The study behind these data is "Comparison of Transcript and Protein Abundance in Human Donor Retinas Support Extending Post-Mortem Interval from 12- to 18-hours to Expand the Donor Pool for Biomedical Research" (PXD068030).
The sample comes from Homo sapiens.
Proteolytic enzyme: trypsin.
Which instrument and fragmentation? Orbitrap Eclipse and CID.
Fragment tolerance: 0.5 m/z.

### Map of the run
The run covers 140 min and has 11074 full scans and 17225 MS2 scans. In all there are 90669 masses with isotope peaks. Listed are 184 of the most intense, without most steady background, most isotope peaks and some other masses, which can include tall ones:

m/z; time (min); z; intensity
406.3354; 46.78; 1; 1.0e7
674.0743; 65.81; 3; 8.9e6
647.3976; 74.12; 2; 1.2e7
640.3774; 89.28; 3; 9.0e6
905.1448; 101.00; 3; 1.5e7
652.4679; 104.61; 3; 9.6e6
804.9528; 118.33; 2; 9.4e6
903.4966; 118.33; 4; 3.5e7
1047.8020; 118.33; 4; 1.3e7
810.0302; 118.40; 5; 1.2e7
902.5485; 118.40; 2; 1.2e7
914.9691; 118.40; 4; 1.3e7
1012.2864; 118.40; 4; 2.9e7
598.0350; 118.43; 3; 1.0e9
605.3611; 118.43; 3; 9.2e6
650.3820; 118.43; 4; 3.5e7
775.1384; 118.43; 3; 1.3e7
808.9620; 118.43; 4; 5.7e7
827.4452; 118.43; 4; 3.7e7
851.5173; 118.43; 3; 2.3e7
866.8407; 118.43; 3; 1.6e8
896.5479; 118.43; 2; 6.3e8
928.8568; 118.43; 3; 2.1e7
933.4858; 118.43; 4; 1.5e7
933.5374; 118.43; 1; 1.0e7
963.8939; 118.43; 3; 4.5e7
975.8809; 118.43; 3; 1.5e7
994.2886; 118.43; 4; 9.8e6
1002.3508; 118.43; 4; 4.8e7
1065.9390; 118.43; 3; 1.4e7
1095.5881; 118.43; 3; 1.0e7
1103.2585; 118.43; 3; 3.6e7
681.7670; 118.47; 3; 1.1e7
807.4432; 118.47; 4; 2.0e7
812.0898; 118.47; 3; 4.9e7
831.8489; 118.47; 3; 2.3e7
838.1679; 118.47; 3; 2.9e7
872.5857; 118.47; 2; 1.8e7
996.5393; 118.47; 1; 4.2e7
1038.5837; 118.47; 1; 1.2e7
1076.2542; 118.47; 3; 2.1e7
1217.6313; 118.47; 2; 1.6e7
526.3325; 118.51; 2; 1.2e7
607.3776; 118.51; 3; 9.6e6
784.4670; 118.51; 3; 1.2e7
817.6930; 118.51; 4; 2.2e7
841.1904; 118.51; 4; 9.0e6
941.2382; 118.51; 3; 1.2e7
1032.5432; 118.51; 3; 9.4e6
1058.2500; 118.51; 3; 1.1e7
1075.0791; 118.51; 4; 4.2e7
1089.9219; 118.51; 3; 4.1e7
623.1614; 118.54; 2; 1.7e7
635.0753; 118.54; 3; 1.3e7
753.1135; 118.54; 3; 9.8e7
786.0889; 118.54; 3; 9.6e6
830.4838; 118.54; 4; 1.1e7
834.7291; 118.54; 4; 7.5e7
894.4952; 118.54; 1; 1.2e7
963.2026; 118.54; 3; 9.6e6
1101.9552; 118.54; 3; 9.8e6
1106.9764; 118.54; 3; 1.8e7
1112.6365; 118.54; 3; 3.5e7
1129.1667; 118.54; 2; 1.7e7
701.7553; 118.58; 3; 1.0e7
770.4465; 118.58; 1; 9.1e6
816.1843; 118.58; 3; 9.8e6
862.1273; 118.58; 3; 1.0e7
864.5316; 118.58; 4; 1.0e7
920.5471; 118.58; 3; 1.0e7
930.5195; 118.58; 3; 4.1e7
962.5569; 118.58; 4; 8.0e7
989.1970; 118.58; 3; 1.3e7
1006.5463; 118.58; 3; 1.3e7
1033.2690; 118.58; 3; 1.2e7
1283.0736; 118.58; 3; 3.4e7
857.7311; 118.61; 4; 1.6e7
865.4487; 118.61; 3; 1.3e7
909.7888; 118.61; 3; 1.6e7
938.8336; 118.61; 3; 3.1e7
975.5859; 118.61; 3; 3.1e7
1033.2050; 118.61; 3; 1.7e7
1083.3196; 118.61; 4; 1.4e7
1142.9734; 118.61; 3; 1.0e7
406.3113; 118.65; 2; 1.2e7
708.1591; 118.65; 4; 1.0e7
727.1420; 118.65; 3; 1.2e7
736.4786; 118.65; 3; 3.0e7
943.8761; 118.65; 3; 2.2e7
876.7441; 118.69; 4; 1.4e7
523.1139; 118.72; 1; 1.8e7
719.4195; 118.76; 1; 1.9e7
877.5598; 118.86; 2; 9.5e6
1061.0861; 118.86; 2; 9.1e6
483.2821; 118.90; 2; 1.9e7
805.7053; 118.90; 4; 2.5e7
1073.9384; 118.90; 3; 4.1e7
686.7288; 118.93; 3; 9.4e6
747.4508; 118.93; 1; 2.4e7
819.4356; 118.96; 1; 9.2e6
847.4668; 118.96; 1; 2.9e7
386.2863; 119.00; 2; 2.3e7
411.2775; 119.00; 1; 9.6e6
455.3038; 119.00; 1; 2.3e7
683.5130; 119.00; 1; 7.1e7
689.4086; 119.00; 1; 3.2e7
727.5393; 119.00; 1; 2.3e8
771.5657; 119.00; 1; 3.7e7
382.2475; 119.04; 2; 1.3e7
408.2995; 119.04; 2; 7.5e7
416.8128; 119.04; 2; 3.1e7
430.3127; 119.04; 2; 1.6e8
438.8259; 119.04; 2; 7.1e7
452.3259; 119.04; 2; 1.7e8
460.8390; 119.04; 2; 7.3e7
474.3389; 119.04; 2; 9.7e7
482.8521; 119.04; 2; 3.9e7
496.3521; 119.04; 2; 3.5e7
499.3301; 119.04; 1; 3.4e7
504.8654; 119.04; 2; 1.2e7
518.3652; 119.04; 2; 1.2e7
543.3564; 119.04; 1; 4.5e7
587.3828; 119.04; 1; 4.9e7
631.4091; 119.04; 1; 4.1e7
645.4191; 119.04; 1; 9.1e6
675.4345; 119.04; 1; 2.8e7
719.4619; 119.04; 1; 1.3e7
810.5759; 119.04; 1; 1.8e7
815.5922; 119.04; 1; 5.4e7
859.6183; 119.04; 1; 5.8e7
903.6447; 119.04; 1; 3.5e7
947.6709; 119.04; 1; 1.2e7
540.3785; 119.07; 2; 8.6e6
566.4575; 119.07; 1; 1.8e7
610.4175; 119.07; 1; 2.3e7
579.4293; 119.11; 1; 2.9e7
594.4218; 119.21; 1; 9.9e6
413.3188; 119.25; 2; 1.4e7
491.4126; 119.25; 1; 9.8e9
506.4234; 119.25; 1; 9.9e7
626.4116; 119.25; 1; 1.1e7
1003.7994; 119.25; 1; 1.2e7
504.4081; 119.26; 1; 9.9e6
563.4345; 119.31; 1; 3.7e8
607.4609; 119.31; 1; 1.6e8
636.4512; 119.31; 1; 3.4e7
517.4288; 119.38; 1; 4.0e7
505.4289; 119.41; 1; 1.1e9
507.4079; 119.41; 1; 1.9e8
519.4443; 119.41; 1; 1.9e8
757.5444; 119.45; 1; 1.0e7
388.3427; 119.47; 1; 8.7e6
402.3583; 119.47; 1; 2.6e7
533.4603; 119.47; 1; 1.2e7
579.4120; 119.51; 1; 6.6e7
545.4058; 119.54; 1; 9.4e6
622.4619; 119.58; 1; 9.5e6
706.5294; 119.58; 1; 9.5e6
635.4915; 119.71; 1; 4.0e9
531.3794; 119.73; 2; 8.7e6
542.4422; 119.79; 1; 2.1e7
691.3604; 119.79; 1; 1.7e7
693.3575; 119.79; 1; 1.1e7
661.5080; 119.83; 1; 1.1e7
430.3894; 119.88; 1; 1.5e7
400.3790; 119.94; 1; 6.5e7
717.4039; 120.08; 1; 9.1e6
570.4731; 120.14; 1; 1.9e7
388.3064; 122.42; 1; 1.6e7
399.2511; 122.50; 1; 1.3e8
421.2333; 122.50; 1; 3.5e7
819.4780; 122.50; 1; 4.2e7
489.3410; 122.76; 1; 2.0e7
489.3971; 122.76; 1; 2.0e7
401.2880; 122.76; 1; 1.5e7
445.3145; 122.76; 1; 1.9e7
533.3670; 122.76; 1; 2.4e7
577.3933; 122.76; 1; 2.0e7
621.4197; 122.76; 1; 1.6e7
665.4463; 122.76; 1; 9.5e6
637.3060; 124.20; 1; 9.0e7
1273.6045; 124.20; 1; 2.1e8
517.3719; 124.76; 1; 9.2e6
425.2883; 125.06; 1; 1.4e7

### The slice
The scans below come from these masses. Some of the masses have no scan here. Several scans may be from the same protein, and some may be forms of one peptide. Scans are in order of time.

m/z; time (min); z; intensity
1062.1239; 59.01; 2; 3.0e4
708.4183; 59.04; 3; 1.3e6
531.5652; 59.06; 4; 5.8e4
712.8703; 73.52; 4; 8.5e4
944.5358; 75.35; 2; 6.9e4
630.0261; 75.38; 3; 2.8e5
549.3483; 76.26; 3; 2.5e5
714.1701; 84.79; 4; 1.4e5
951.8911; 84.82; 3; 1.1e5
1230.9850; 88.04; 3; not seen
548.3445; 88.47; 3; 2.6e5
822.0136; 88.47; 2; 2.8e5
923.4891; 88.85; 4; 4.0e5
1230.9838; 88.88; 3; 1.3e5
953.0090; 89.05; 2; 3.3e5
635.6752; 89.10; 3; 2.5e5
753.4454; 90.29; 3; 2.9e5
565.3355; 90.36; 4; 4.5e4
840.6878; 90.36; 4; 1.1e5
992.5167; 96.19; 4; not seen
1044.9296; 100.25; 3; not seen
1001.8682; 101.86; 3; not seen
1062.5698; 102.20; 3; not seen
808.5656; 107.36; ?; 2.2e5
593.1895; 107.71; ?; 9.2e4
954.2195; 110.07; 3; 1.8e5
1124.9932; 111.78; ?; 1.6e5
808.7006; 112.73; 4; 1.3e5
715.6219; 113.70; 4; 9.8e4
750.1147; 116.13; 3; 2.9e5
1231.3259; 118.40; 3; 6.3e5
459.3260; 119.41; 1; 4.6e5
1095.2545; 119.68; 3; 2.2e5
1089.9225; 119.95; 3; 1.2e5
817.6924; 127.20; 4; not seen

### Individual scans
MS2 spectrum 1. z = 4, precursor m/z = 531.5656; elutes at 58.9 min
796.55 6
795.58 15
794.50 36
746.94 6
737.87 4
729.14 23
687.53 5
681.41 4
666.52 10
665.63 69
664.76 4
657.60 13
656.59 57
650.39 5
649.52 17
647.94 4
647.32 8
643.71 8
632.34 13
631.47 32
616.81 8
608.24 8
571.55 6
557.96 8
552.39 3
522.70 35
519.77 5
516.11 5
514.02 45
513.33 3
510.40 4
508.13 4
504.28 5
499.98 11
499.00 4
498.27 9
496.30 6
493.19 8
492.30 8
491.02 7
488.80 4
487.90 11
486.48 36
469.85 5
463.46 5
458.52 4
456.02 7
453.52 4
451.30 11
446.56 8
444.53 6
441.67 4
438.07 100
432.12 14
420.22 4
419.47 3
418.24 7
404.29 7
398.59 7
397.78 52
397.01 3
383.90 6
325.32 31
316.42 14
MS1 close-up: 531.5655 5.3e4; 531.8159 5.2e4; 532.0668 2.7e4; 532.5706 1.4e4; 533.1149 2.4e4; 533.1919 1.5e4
Matches:
  [+304.2071]-VQVYPPVGAASTPTK[+304.2071]: firm, 99%
Source protein: S-arrestin (SAG, P10523)
Peak assignments:
316.42,b3(2+) or y3-H2O(2+)
325.32,y3(2+)
404.29,b1
451.30,y1
552.39,y2
631.47,b3
632.34,b3+i
643.71,b10(2+)
649.52,y3
650.39,y3+i
665.63,y11(2+)
729.14,b12-H2O(2+)
794.50,b4
795.58,b4+i

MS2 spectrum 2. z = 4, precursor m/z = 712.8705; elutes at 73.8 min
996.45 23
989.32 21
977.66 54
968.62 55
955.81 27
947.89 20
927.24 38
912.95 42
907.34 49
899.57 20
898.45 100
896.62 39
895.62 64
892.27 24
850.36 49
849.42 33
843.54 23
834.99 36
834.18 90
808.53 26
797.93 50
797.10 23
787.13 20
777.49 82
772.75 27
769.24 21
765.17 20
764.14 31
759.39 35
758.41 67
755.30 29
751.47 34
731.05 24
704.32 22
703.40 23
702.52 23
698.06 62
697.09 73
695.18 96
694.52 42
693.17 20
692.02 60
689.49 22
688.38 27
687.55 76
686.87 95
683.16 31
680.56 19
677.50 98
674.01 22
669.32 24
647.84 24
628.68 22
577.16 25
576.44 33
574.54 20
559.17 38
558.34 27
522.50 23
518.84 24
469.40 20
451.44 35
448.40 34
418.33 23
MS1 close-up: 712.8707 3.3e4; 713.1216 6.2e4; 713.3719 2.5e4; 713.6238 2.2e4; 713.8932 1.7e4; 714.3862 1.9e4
Matches:
  [+304.2071]-IYSRPDDSVSELWTHAQVVGER: firm, 99%
Source protein: Retinol-binding protein 3 (RBP3, P10745)
Peak assignments:
418.33,b1
518.84,b6(2+)
559.17,y5
576.44,b7(2+)
669.32,b9(2+) or y6-H2O
687.55,y6
688.38,y6+i
758.41,y7
759.39,y7+i
777.49,b11(2+)
834.18,b12(2+)
849.42,y15(2+) or b20(3+)
895.62,y8
896.62,y8+i
907.34,y16(2+)
927.24,b13(2+)
977.66,b14(2+)
996.45,y9

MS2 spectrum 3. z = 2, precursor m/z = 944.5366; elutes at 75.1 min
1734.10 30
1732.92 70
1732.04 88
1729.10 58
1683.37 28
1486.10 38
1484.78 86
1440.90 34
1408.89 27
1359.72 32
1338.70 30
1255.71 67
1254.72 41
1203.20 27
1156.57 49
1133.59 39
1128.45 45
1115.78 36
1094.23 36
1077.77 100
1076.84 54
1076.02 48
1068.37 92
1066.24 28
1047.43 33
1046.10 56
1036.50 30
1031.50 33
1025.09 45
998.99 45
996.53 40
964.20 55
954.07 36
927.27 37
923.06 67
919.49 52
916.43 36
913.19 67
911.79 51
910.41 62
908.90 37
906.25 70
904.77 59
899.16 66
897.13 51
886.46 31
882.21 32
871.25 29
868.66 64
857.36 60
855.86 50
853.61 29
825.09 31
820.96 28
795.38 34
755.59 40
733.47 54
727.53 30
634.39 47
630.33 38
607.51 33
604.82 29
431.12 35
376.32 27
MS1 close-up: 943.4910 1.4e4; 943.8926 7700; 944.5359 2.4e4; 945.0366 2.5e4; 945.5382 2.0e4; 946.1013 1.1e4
Matches:
  [+304.2071]-VTEVWTLPQVAGQR: good, 90%
Source protein: Retinol-binding protein 3 (RBP3, P10745)
Peak assignments:
376.32,a1
431.12,y4
634.39,b3
733.47,b4
755.59,y7
868.66,y8
919.49,b5
1133.59,b7
1254.72,y11
1484.78,y13

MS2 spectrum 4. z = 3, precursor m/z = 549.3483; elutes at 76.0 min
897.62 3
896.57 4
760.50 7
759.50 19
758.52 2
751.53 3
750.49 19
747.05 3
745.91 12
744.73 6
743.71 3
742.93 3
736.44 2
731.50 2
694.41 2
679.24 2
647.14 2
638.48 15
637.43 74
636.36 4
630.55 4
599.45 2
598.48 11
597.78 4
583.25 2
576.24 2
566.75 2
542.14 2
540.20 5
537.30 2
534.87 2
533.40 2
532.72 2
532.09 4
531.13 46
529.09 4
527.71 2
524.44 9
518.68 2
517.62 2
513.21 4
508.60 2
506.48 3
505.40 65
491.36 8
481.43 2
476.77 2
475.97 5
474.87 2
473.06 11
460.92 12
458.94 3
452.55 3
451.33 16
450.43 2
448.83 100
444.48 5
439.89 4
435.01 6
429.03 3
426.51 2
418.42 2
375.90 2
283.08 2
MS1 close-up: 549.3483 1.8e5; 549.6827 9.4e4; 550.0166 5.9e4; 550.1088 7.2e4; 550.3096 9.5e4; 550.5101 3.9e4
Matches:
  [+304.2071]-LLVEHIWK[+304.2071]: firm, 99%
Source protein: Retinol-binding protein 3 (RBP3, P10745)
Peak assignments:
444.48,y4(2+)
448.83,b5(2+)
451.33,y1
505.40,b6(2+)
598.48,b7(2+)
630.55,b3
637.43,y2
638.48,y2+i
750.49,y3
751.53,y3+i
759.50,b4
760.50,b4+i
896.57,b5
897.62,b5+i

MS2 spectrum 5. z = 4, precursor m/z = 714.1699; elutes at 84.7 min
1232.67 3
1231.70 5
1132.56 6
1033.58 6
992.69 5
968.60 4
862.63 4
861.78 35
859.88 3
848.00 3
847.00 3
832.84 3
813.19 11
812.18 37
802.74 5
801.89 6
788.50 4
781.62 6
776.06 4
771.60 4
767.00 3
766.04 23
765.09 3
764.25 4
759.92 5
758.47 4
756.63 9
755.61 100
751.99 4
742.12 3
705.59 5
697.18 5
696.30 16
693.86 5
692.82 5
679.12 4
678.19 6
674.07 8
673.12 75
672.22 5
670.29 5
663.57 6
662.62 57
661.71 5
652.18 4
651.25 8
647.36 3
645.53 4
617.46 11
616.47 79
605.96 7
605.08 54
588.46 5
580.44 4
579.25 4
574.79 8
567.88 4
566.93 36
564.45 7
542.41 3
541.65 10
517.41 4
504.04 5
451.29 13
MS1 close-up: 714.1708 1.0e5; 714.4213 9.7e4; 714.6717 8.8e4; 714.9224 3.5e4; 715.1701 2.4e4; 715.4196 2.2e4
Matches:
  [+304.2071]-IAVGSDADVVIWDPDK[+304.2071]LK[+304.2071]: firm, 99%
Source protein: Dihydropyrimidinase-related protein 1 (CRMP1, Q14194)
Peak assignments:
451.29,y1
564.45,y2
566.93,b9(2+)
574.79,y9(3+)
588.46,b3
605.08,y5(2+)
616.47,b10(2+)
645.53,b4
662.62,y6(2+)
673.12,b11(2+)
755.61,y7(2+)
766.04,b12(2+)
812.18,y8(2+)
861.78,y9(2+)
968.60,y11(2+)
1033.58,b8
1132.56,b9
1231.70,b10
1232.67,b10+i

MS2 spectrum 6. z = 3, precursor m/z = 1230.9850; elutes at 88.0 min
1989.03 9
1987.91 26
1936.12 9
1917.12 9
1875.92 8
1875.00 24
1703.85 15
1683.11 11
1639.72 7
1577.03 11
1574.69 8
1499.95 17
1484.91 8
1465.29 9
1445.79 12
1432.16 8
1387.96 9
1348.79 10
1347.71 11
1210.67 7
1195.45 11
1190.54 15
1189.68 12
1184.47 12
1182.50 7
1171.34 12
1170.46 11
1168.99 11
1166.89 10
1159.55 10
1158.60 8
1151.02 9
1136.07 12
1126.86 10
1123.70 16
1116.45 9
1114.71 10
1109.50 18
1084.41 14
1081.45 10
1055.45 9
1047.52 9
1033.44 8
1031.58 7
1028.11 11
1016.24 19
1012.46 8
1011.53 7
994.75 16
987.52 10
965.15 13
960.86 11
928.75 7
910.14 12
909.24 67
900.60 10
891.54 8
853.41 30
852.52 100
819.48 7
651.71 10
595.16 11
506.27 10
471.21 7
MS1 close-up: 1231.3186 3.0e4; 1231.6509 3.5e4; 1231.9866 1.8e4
Matches:
  [+304.2071]-SLGPLGGGSQTWEGSGVLPC[+57.0215]VGTPAEQALEK[+304.2071]: good, 90%
Source protein: Retinol-binding protein 3 (RBP3, P10745)
Peak assignments:
852.52,y13(2+)
909.24,y14(2+)
987.52,y16(2+)
994.75,b18(2+)
1123.70,y19(2+)
1158.60,b10
1189.68,y8
1347.71,y10
1348.79,y10+i
1432.16,y25(2+)
1445.79,b12
1499.95,b28(2+)
1574.69,b13
1703.85,y13
1875.00,b17
1875.92,b17+i
1987.91,b18
1989.03,b18+i

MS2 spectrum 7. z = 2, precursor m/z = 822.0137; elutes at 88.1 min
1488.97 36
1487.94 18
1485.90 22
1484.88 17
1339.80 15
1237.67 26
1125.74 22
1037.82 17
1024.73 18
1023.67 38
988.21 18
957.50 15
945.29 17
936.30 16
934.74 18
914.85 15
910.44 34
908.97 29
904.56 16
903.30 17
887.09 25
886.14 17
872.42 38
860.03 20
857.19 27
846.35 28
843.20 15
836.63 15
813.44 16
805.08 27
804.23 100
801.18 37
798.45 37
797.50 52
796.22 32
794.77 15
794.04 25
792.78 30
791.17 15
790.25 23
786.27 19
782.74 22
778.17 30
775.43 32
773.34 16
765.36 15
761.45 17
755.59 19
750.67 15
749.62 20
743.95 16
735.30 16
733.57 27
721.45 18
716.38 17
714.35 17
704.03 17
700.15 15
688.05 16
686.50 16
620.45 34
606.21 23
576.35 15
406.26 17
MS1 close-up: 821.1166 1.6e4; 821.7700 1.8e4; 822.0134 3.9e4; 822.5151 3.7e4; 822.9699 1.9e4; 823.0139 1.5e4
Matches:
  [+304.2071]-TLTLLPLLANNR: good, 90%
Source protein: S-arrestin (SAG, P10523)
Peak assignments:
406.26,b1
620.45,b3
733.57,b4
797.50,y7
846.35,b5
910.44,y8
1023.67,y9
1024.73,y9+i
1237.67,y11

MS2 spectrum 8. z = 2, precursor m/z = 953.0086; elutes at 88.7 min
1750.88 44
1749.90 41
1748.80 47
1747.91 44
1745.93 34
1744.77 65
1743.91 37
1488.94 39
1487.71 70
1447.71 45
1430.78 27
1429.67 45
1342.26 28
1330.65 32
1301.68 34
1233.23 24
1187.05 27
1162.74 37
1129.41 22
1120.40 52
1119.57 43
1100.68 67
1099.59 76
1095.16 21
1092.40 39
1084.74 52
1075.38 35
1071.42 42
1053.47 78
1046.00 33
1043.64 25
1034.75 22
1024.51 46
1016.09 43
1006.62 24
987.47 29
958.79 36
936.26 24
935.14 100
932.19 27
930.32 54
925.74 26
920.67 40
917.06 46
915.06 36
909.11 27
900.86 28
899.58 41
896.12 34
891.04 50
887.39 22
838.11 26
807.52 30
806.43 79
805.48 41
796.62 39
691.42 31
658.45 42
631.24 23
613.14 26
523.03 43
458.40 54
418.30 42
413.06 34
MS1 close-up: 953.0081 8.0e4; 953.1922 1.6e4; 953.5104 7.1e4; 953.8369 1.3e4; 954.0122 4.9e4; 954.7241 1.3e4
Matches:
  [+304.2071]-IGESDFFFTVPVSR: firm, 99%
Source protein: Retinol-binding protein 3 (RBP3, P10745)
Peak assignments:
418.30,b1
458.40,y4
658.45,y6
691.42,b4
805.48,y7
806.43,b5
807.52,b5+i
1099.59,y9
1100.68,y9+i
1301.68,y11
1330.65,b9-H2O
1447.71,b10
1487.71,y13

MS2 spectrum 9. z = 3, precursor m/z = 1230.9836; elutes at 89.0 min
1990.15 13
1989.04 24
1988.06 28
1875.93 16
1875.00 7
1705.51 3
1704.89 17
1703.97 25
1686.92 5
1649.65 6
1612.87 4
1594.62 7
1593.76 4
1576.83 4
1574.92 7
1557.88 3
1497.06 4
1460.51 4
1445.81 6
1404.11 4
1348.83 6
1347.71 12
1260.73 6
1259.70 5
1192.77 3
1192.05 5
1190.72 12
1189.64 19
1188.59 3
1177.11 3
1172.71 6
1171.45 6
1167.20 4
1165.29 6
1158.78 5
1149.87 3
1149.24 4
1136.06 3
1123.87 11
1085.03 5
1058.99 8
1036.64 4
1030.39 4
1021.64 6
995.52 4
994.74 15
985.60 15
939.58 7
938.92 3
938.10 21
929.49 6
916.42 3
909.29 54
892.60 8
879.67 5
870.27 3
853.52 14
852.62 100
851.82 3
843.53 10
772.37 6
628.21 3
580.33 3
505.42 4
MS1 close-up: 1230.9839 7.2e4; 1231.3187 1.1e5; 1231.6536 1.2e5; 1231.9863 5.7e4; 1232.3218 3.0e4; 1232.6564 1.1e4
The same precursor as scan 6. Shared peaks include scan 6's b18, b18(2+), y8, y10, y13, y13(2+), y14(2+) and y19(2+).
Matches:
  [+304.2071]-SLGPLGGGSQTWEGSGVLPC[+57.0215]VGTPAEQALEK[+304.2071]: good, 90%
Source protein: Retinol-binding protein 3 (RBP3, P10745)
Peak assignments:
505.42,b2
580.33,y2
852.62,y13(2+)
879.67,b16-H2O(2+)
892.60,y5
909.29,y14(2+)
938.10,b17(2+)
985.60,b18-H2O(2+)
994.74,b18(2+)
1021.64,y6
1123.87,y19(2+)
1158.78,b10
1189.64,y8
1190.72,y8+i
1259.70,b11
1347.71,y10
1348.83,y10+i
1445.81,b12
1460.51,y26(2+)
1557.88,b13-NH3
1574.92,b13
1593.76,y29(2+)
1686.92,y13-NH3
1703.97,y13
1704.89,y13+i
1875.00,b17
1988.06,b18
1989.04,b18+i

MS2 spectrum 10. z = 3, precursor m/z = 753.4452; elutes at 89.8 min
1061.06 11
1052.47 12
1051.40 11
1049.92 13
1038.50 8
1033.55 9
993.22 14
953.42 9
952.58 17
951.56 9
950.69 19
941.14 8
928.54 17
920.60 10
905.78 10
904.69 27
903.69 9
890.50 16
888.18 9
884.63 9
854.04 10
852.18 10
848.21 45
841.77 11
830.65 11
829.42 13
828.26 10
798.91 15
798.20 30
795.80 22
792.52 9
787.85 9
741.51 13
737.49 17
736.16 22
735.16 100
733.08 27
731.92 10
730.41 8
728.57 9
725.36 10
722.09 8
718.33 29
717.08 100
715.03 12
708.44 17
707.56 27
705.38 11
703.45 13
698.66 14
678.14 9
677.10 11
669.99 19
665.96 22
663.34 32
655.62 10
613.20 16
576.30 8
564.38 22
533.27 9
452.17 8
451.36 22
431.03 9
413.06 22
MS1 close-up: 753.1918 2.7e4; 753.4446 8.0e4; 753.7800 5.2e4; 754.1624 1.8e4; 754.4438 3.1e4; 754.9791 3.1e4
Matches:
  [+304.2071]-SALPGVVHC[+57.0215]LQEVLK[+304.2071]: firm, 99%
Source protein: Retinol-binding protein 3 (RBP3, P10745)
Peak assignments:
451.36,y1
452.17,y1+i
533.27,b8(2+)
564.38,y2
576.30,b3
663.34,y3
665.96,y8(2+)
669.99,b10(2+)
730.41,b5
792.52,y4
829.42,b6
848.21,b13(2+)
904.69,b14(2+)
920.60,y5
928.54,b7
1033.55,y6

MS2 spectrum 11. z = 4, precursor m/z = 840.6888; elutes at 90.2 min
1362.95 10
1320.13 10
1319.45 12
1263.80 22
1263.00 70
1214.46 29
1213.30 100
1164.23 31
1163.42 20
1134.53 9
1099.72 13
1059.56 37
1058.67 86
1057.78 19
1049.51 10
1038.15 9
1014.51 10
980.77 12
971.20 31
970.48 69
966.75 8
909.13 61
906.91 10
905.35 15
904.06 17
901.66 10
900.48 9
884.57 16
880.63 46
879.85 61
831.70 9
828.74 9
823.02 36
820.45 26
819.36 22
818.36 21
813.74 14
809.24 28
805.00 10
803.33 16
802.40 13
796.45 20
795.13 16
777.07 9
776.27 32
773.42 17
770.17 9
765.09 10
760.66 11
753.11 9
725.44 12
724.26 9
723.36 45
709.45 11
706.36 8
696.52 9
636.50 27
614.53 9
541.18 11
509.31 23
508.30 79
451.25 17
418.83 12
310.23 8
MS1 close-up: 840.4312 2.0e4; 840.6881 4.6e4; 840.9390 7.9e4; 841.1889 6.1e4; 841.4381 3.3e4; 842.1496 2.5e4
Matches:
  [+304.2071]-SAVEYNIFEGMEC[+57.0215]HGSPLVVISQGK[+304.2071]: firm, 99%
Source protein: Dihydropyrimidinase-related protein 1 (CRMP1, Q14194)
Peak assignments:
451.25,y1
508.30,y2
509.31,y2+i
636.50,y3
706.36,y4-NH3
723.36,y4
724.26,y4+i
760.66,y18(3+)
909.13,b13-H2O(2+)
966.75,y23(3+)
1049.51,b16-H2O(2+)
1058.67,b16(2+)
1163.42,b18(2+)
1213.30,b19(2+)
1263.00,b20(2+)
1319.45,b21(2+)
1362.95,b22(2+)

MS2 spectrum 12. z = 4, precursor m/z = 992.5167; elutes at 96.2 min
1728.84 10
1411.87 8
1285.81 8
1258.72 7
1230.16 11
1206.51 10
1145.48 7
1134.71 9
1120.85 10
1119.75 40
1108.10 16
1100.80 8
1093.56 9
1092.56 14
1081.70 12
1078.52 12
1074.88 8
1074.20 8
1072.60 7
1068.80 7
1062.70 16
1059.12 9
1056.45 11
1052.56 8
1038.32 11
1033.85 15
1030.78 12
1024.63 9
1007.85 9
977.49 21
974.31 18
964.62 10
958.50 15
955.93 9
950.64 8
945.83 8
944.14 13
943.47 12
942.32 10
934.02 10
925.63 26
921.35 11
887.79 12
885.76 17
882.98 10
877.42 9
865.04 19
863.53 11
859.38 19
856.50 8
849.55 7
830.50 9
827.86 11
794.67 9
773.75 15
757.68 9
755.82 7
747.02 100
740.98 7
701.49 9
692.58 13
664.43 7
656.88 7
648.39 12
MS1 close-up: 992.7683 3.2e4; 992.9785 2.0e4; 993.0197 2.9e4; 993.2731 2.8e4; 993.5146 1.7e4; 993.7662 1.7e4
Matches:
  [+304.2071]-MVIPGGIDVNTYLQK[+304.2071]PSQGMTAADDFFQGTR with an M+1 precursor: tentative, 60%
Source protein: Dihydropyrimidinase-related protein 1 (CRMP1, Q14194), if the peptide is right
Peak assignments:
648.39,b3
747.02,b15(3+)
859.38,b6
865.04,y16(2+)
1056.45,y9
1074.88,y27(3+)
1119.75,b15(2+)
1145.48,y18(2+)
1728.84,y16

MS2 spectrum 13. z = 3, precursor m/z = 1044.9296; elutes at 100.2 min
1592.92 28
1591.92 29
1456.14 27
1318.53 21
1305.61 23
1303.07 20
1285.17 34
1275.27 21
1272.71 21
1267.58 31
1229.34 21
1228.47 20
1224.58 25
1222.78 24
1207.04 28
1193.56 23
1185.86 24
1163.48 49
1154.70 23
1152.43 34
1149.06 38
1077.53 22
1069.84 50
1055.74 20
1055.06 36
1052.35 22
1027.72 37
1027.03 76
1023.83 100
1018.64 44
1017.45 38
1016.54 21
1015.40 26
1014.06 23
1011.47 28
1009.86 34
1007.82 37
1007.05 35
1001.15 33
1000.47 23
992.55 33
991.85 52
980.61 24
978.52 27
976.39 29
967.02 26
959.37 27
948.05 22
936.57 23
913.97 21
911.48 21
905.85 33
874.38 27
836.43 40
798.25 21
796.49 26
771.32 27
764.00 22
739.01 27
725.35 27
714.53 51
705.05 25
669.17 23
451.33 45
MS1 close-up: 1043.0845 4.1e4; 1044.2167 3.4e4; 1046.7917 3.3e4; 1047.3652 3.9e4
Matches:
  [+304.2071]-DRIPGIVPM[+15.9949]QIPSPEVFEELIK[+304.2071] with an M+1 precursor: speculative, 30%
Source protein: Retinol-binding protein 3 (RBP3, P10745), if the peptide is right
Peak assignments:
451.33,y1
714.53,b10(2+)
771.32,b11(2+)
796.49,y11(2+)
911.48,b14(2+)
967.02,b15-H2O(2+)
976.39,b15(2+)
1055.74,b7
1154.70,b18-H2O(2+)
1163.48,b18(2+)
1228.47,b19(2+)
1285.17,b20(2+)
1591.92,y11
1592.92,y11+i

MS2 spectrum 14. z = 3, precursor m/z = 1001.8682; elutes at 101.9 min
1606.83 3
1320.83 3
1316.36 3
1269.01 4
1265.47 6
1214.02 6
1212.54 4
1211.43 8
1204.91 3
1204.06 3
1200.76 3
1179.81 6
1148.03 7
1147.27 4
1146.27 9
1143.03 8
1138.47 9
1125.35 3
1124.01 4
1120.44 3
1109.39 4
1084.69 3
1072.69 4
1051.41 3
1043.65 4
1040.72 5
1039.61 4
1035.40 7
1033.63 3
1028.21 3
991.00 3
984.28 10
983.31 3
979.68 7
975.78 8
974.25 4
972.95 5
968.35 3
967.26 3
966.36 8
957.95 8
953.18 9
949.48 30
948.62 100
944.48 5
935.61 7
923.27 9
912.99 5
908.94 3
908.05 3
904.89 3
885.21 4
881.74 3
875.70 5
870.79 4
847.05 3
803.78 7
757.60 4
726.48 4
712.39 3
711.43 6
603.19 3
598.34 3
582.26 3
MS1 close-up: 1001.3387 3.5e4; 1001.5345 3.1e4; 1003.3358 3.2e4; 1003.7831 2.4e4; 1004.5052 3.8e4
Matches:
  [+304.2071]-SMVILTSSVTAGTAEEFTYIM[+15.9949]K[+304.2071]: good, 90%
Source protein: Retinol-binding protein 3 (RBP3, P10745)
Peak assignments:
598.34,y2
711.43,y3
712.39,y3+i
975.78,y5 or y15-H2O(2+)
984.28,y15(2+)
1028.21,y16(2+)
1138.47,b19-H2O(2+) or b19-NH3(2+)

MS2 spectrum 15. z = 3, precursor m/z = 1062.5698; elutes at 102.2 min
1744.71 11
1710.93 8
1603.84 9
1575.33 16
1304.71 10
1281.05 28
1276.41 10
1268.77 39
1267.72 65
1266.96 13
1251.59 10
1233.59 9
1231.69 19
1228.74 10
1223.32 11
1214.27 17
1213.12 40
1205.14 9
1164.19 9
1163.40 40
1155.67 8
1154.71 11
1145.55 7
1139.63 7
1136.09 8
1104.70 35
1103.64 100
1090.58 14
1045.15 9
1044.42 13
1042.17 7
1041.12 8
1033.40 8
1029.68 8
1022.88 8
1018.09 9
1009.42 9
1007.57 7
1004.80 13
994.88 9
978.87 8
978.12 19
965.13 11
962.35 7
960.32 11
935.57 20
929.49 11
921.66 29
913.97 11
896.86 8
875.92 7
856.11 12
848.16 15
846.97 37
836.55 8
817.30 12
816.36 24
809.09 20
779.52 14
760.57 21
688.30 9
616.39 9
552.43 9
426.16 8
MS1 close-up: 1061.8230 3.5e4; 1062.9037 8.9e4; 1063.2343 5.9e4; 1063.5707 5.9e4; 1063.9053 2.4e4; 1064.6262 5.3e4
Matches:
  [+304.2071]-LLTFPDYLPC[+57.0215]SVMLQPAPQDSGK[+304.2071]: good, 90%
Source protein: S-arrestin (SAG, P10523)
Peak assignments:
552.43,y8(2+)
616.39,y9(2+)
779.52,b4
846.97,b12-H2O(2+)
856.11,b12(2+)
921.66,b13(2+)
935.57,y6
960.32,y15(2+)
978.12,b14(2+)
1007.57,y16-H2O(2+)
1090.58,b16(2+)
1103.64,y8
1104.70,y8+i
1154.71,b7
1231.69,y9
1267.72,b8
1268.77,b8+i
1710.93,b12

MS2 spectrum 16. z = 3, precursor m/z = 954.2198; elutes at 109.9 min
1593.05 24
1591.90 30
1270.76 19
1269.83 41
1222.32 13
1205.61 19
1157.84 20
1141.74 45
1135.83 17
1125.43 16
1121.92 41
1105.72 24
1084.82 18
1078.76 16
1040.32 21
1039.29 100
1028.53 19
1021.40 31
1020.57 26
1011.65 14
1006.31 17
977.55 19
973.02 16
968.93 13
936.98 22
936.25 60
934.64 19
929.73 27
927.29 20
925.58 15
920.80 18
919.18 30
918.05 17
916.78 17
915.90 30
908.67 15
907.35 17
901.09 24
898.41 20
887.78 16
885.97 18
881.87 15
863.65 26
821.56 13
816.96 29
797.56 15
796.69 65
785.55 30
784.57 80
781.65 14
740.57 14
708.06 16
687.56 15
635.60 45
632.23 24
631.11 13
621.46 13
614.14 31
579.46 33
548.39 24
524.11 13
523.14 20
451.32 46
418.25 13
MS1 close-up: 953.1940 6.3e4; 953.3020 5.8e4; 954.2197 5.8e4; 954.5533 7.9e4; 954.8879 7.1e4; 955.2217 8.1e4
Matches:
  [+304.2071]-IPGIVPM[+15.9949]QIPSPEVFEELIK[+304.2071]: good, 90%
Source protein: Retinol-binding protein 3 (RBP3, P10745)
Peak assignments:
418.25,b1
451.32,y1
635.60,b9(2+)
784.57,b5
785.55,b5+i
796.69,y11(2+)
863.65,b6-H2O
1028.53,b7 or b16(2+)
1039.29,y15(2+)
1205.61,b19(2+)
1222.32,y19(2+)
1269.83,b9
1270.76,b9+i
1591.90,y11
1593.05,y11+i

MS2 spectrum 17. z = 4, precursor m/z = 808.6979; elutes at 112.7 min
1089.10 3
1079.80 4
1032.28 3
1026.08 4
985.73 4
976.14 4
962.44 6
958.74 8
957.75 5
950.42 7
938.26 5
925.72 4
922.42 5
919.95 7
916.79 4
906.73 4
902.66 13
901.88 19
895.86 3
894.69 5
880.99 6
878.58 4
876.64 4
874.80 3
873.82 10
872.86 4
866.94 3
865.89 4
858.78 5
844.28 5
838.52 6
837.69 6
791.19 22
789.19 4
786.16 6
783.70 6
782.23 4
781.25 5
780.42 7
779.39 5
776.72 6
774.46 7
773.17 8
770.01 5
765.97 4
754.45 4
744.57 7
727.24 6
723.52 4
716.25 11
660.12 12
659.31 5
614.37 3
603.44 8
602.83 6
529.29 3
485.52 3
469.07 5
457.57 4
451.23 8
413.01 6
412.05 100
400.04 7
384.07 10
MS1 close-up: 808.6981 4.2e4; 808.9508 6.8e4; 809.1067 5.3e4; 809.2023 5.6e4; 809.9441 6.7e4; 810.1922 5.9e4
Matches:
  [+304.2071]-VTSEVALAEILGADLQM[+15.9949]LSGDPHLK[+304.2071]: firm, 98%
Source protein: Retinol-binding protein 3 (RBP3, P10745)
Peak assignments:
451.23,y1
716.25,b11(2+)
901.88,y14(2+)

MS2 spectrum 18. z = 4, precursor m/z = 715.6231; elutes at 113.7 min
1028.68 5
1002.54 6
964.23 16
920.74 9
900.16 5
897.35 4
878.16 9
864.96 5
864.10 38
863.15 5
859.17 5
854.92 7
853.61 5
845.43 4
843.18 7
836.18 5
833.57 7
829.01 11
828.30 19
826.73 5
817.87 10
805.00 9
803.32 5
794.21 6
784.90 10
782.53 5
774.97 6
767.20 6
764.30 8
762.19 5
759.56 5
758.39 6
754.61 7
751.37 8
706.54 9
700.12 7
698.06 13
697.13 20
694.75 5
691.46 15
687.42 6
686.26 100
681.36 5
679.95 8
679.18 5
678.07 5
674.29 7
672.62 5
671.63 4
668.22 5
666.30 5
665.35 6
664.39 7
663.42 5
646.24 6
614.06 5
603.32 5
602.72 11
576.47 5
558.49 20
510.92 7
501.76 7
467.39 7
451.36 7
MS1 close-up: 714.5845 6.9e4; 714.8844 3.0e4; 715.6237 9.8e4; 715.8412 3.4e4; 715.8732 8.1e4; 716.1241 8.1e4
Matches:
  [+304.2071]-TAVDLESLASQLTADLQEVSGDHR: good, 90%
Source protein: Retinol-binding protein 3 (RBP3, P10745)
Peak assignments:
558.49,b3-H2O or b8-H2O(2+)
686.26,y19(3+)
691.46,b4
784.90,y14(2+)
817.87,b13(2+)
828.30,y15(2+)
864.10,y16(2+)
920.74,y17(2+)
964.23,y18(2+)

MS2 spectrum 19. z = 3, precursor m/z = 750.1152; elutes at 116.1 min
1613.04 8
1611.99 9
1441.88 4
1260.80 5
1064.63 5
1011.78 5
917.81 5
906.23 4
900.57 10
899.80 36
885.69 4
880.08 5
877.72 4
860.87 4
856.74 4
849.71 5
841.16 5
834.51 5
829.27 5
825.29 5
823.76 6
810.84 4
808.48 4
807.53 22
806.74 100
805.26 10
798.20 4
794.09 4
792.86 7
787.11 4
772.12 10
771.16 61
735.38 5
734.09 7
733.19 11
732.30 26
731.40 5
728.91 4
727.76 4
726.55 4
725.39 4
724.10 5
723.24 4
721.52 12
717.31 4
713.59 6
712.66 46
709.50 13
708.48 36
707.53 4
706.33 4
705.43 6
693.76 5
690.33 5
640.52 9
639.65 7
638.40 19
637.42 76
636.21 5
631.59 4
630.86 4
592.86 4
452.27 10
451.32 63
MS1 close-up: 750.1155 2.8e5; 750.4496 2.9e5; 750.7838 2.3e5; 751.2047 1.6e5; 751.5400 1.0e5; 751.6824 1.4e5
Matches:
  LLIVSNPVDILTYVAWK[+304.2071]: good, 90%
Source protein: L-lactate dehydrogenase A chain (LDHA, P00338) (or a close relative)
Peak assignments:
451.32,y1
452.27,y1+i
592.86,y7(2+)
630.86,b12-H2O(2+)
637.42,y2
638.40,y2+i
640.52,b6 or y8-H2O(2+)
708.48,y3
712.66,b13-H2O(2+)
721.52,b13(2+)
771.16,b14(2+)
805.26,y11(2+)
806.74,b15(2+)
807.53,y4
808.48,y4+i
899.80,b16(2+)
1011.78,y15(2+)
1064.63,b10
1260.80,b12-H2O
1441.88,b13
1611.99,b15
1613.04,b15+i

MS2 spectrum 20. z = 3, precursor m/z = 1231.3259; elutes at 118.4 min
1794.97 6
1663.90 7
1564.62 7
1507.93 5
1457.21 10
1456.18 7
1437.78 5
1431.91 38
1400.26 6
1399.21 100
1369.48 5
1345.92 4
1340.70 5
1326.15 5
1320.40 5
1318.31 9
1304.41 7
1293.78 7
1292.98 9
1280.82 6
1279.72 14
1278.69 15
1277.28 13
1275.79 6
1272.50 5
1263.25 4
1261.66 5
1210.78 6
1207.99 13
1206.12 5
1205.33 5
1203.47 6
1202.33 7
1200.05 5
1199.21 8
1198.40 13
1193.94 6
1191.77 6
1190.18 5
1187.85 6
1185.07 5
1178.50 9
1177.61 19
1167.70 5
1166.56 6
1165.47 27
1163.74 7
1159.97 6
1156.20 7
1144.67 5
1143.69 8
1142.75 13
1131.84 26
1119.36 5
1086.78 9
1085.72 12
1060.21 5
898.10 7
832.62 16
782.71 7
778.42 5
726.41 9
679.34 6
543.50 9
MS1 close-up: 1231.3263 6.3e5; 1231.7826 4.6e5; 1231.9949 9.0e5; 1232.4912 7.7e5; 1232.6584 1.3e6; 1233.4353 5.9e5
Matches:
  [+304.2071]-FNIGGPTSSIPILC[+57.0215]SYFFDEGPPVLLDK[+304.2071]: tentative, 60%
Source protein: Retinol-binding protein 3 (RBP3, P10745), if the peptide is right
Peak assignments:
543.50,y7(2+)
1085.72,y7
1086.78,y7+i
1142.75,y8
1143.69,y8+i
1165.47,b9
1166.56,b9+i
1207.99,y18(2+)
1261.66,b10-NH3
1275.79,b20(2+)
1278.69,b10
1279.72,b10+i
1304.41,b21(2+)
1663.90,y12-NH3

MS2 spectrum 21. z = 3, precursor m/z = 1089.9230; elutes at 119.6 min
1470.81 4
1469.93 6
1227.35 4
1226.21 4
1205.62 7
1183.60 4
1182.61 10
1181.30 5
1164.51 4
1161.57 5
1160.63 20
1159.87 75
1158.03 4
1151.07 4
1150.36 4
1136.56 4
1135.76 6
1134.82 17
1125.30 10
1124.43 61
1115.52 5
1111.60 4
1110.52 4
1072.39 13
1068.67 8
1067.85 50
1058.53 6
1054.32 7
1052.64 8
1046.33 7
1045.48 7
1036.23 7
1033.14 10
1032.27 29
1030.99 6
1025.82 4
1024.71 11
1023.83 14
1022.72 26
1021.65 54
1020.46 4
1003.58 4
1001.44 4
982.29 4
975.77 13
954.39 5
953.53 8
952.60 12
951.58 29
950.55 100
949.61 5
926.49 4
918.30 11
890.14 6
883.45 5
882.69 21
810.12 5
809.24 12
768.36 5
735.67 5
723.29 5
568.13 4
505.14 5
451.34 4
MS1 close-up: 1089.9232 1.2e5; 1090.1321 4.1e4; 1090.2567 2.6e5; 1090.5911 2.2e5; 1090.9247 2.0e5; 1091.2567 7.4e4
Matches:
  [+304.2071]-TSLYLAASASAEFFADIALAPMEAAK[+304.2071]: good, 90%
Source protein: Solute carrier family 25 member 3 (SLC25A3, Q00325)
Peak assignments:
451.34,y1
809.24,b13(2+)
882.69,b5 or b14(2+)
918.30,b15(2+)
950.55,y6
951.58,y6+i
975.77,b16(2+)
1003.58,y7-H2O
1021.65,y7
1022.72,y7+i
1032.27,b17(2+)
1067.85,b18(2+)
1111.60,b8
1124.43,b19(2+)
1134.82,y8
1135.76,y8+i
1159.87,b20(2+)
1182.61,b9
1183.60,b9+i
1205.62,y9
1469.93,b12
1470.81,b12+i

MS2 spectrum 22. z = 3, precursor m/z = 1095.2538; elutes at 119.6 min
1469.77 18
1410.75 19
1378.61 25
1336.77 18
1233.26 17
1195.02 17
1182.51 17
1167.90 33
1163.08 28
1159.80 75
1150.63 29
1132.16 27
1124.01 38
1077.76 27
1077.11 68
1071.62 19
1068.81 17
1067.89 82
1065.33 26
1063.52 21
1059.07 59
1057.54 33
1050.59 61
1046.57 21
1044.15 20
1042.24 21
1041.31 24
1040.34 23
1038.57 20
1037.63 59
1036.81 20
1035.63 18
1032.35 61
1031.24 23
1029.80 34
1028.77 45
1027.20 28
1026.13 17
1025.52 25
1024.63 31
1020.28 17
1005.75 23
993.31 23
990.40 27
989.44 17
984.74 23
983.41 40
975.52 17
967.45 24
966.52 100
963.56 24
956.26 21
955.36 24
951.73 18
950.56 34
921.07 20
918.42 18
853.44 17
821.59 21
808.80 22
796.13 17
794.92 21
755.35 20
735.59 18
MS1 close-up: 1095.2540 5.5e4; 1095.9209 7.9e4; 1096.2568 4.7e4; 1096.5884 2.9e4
Compared with scan 21, the neutral mass is about 15.99 Da heavier. Shared peaks include scan 21's b9, b12, b16(2+), b17(2+), b18(2+), b19(2+) and b20(2+). Shifted by that mass: scan 21's y6 to 966.52, y7 to 1037.63, y8 to 1150.63.
Matches:
  [+304.2071]-TSLYLAASASAEFFADIALAPM[+15.9949]EAAK[+304.2071]: tentative, 60%
Source protein: Solute carrier family 25 member 3 (SLC25A3, Q00325), if the peptide is right
Peak assignments:
966.52,y6
967.45,y6+i
975.52,b16(2+)
1024.63,b7
1025.52,b7+i
1032.35,b17(2+)
1037.63,y7
1038.57,y7+i
1067.89,b18(2+)
1124.01,b19(2+)
1150.63,y8
1159.80,b20(2+)
1182.51,b9
1469.77,b12

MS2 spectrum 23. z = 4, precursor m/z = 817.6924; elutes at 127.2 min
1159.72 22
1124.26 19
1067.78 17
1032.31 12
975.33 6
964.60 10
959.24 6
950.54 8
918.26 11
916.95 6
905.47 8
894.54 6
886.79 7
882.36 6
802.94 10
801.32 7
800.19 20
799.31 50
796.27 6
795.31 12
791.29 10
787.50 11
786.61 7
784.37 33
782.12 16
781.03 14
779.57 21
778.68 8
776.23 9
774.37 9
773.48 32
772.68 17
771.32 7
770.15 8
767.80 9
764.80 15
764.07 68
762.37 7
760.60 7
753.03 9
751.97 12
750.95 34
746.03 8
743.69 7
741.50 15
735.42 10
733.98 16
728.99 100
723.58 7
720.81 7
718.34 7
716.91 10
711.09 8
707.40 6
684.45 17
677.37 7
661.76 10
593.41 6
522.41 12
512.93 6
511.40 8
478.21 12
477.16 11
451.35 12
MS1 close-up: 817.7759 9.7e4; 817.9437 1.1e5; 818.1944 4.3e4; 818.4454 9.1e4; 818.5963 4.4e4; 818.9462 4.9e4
The same neutral mass as scan 21, in a different charge state, but 8 min later. Recurring here: scan 21's b15(2+), b17(2+), b18(2+), b19(2+), b20(2+), y1 and y6.
Matches:
  [+304.2071]-TSLYLAASASAEFFADIALAPMEAAK[+304.2071]: good, 90%
Source protein: Solute carrier family 25 member 3 (SLC25A3, Q00325)
Peak assignments:
451.35,y1
511.40,y7(2+)
522.41,y2
593.41,y3
918.26,b15(2+)
950.54,y6
964.60,y15(2+)
1032.31,b17(2+)
1067.78,b18(2+)
1124.26,b19(2+)
1159.72,b20(2+)

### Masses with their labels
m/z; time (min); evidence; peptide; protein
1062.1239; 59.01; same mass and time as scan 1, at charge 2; [+304.2071]-VQVYPPVGAASTPTK[+304.2071]; SAG
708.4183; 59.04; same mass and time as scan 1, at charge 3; [+304.2071]-VQVYPPVGAASTPTK[+304.2071]; SAG
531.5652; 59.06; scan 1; [+304.2071]-VQVYPPVGAASTPTK[+304.2071]; SAG
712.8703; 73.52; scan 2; [+304.2071]-IYSRPDDSVSELWTHAQVVGER; RBP3
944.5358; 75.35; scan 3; [+304.2071]-VTEVWTLPQVAGQR; RBP3
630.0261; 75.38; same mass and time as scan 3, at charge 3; [+304.2071]-VTEVWTLPQVAGQR; RBP3
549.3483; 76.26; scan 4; [+304.2071]-LLVEHIWK[+304.2071]; RBP3
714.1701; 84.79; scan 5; [+304.2071]-IAVGSDADVVIWDPDK[+304.2071]LK[+304.2071]; CRMP1
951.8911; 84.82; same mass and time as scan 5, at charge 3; [+304.2071]-IAVGSDADVVIWDPDK[+304.2071]LK[+304.2071]; CRMP1
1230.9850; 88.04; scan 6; [+304.2071]-SLGPLGGGSQTWEGSGVLPC[+57.0215]VGTPAEQALEK[+304.2071]; RBP3
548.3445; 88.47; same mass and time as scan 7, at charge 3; [+304.2071]-TLTLLPLLANNR; SAG
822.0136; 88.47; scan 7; [+304.2071]-TLTLLPLLANNR; SAG
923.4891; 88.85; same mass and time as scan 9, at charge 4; [+304.2071]-SLGPLGGGSQTWEGSGVLPC[+57.0215]VGTPAEQALEK[+304.2071]; RBP3
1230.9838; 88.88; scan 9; [+304.2071]-SLGPLGGGSQTWEGSGVLPC[+57.0215]VGTPAEQALEK[+304.2071]; RBP3
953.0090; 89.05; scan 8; [+304.2071]-IGESDFFFTVPVSR; RBP3
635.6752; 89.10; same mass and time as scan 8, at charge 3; [+304.2071]-IGESDFFFTVPVSR; RBP3
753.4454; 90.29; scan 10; [+304.2071]-SALPGVVHC[+57.0215]LQEVLK[+304.2071]; RBP3
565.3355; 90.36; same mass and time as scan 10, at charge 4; [+304.2071]-SALPGVVHC[+57.0215]LQEVLK[+304.2071]; RBP3
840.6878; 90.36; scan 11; [+304.2071]-SAVEYNIFEGMEC[+57.0215]HGSPLVVISQGK[+304.2071]; CRMP1
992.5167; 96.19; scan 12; [+304.2071]-MVIPGGIDVNTYLQK[+304.2071]PSQGMTAADDFFQGTR with an M+1 precursor (uncertain); CRMP1, if the peptide is right
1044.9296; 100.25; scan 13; [+304.2071]-DRIPGIVPM[+15.9949]QIPSPEVFEELIK[+304.2071] with an M+1 precursor (only a guess); RBP3, if the peptide is right
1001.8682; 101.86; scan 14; [+304.2071]-SMVILTSSVTAGTAEEFTYIM[+15.9949]K[+304.2071]; RBP3
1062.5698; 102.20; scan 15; [+304.2071]-LLTFPDYLPC[+57.0215]SVMLQPAPQDSGK[+304.2071]; SAG
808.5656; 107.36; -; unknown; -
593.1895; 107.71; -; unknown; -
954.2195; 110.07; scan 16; [+304.2071]-IPGIVPM[+15.9949]QIPSPEVFEELIK[+304.2071]; RBP3
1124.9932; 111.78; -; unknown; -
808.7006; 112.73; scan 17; [+304.2071]-VTSEVALAEILGADLQM[+15.9949]LSGDPHLK[+304.2071]; RBP3
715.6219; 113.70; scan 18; [+304.2071]-TAVDLESLASQLTADLQEVSGDHR; RBP3
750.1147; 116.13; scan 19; LLIVSNPVDILTYVAWK[+304.2071]; LDHA (or a close relative)
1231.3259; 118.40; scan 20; [+304.2071]-FNIGGPTSSIPILC[+57.0215]SYFFDEGPPVLLDK[+304.2071] (uncertain); RBP3, if the peptide is right
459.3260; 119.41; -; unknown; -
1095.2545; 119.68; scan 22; [+304.2071]-TSLYLAASASAEFFADIALAPM[+15.9949]EAAK[+304.2071] (uncertain); SLC25A3, if the peptide is right
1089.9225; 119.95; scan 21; [+304.2071]-TSLYLAASASAEFFADIALAPMEAAK[+304.2071]; SLC25A3
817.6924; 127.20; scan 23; [+304.2071]-TSLYLAASASAEFFADIALAPMEAAK[+304.2071]; SLC25A3

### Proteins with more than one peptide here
- Scans 1, 7 and 15: 3 peptides of S-arrestin (SAG, P10523). These scans cover residues 92-106, 123-145 and 281-292 of its 405 residues.
- Scans 2, 3, 4, 6, 8, 9, 10, 14, 16, 17 and 18: 10 peptides of Retinol-binding protein 3 (RBP3, P10745). These scans cover residues 271-315, 324-338, 675-698, 820-833, 975-999, 1011-1030, 1062-1069, 1111-1132 and 1138-1159 of its 1247 residues. Scans 13 and 20 may belong here too.
- Scans 5 and 11: 2 peptides of Dihydropyrimidinase-related protein 1 (CRMP1, Q14194). These scans cover residues 401-418 and 427-451 of its 572 residues. Scan 12 may belong here too.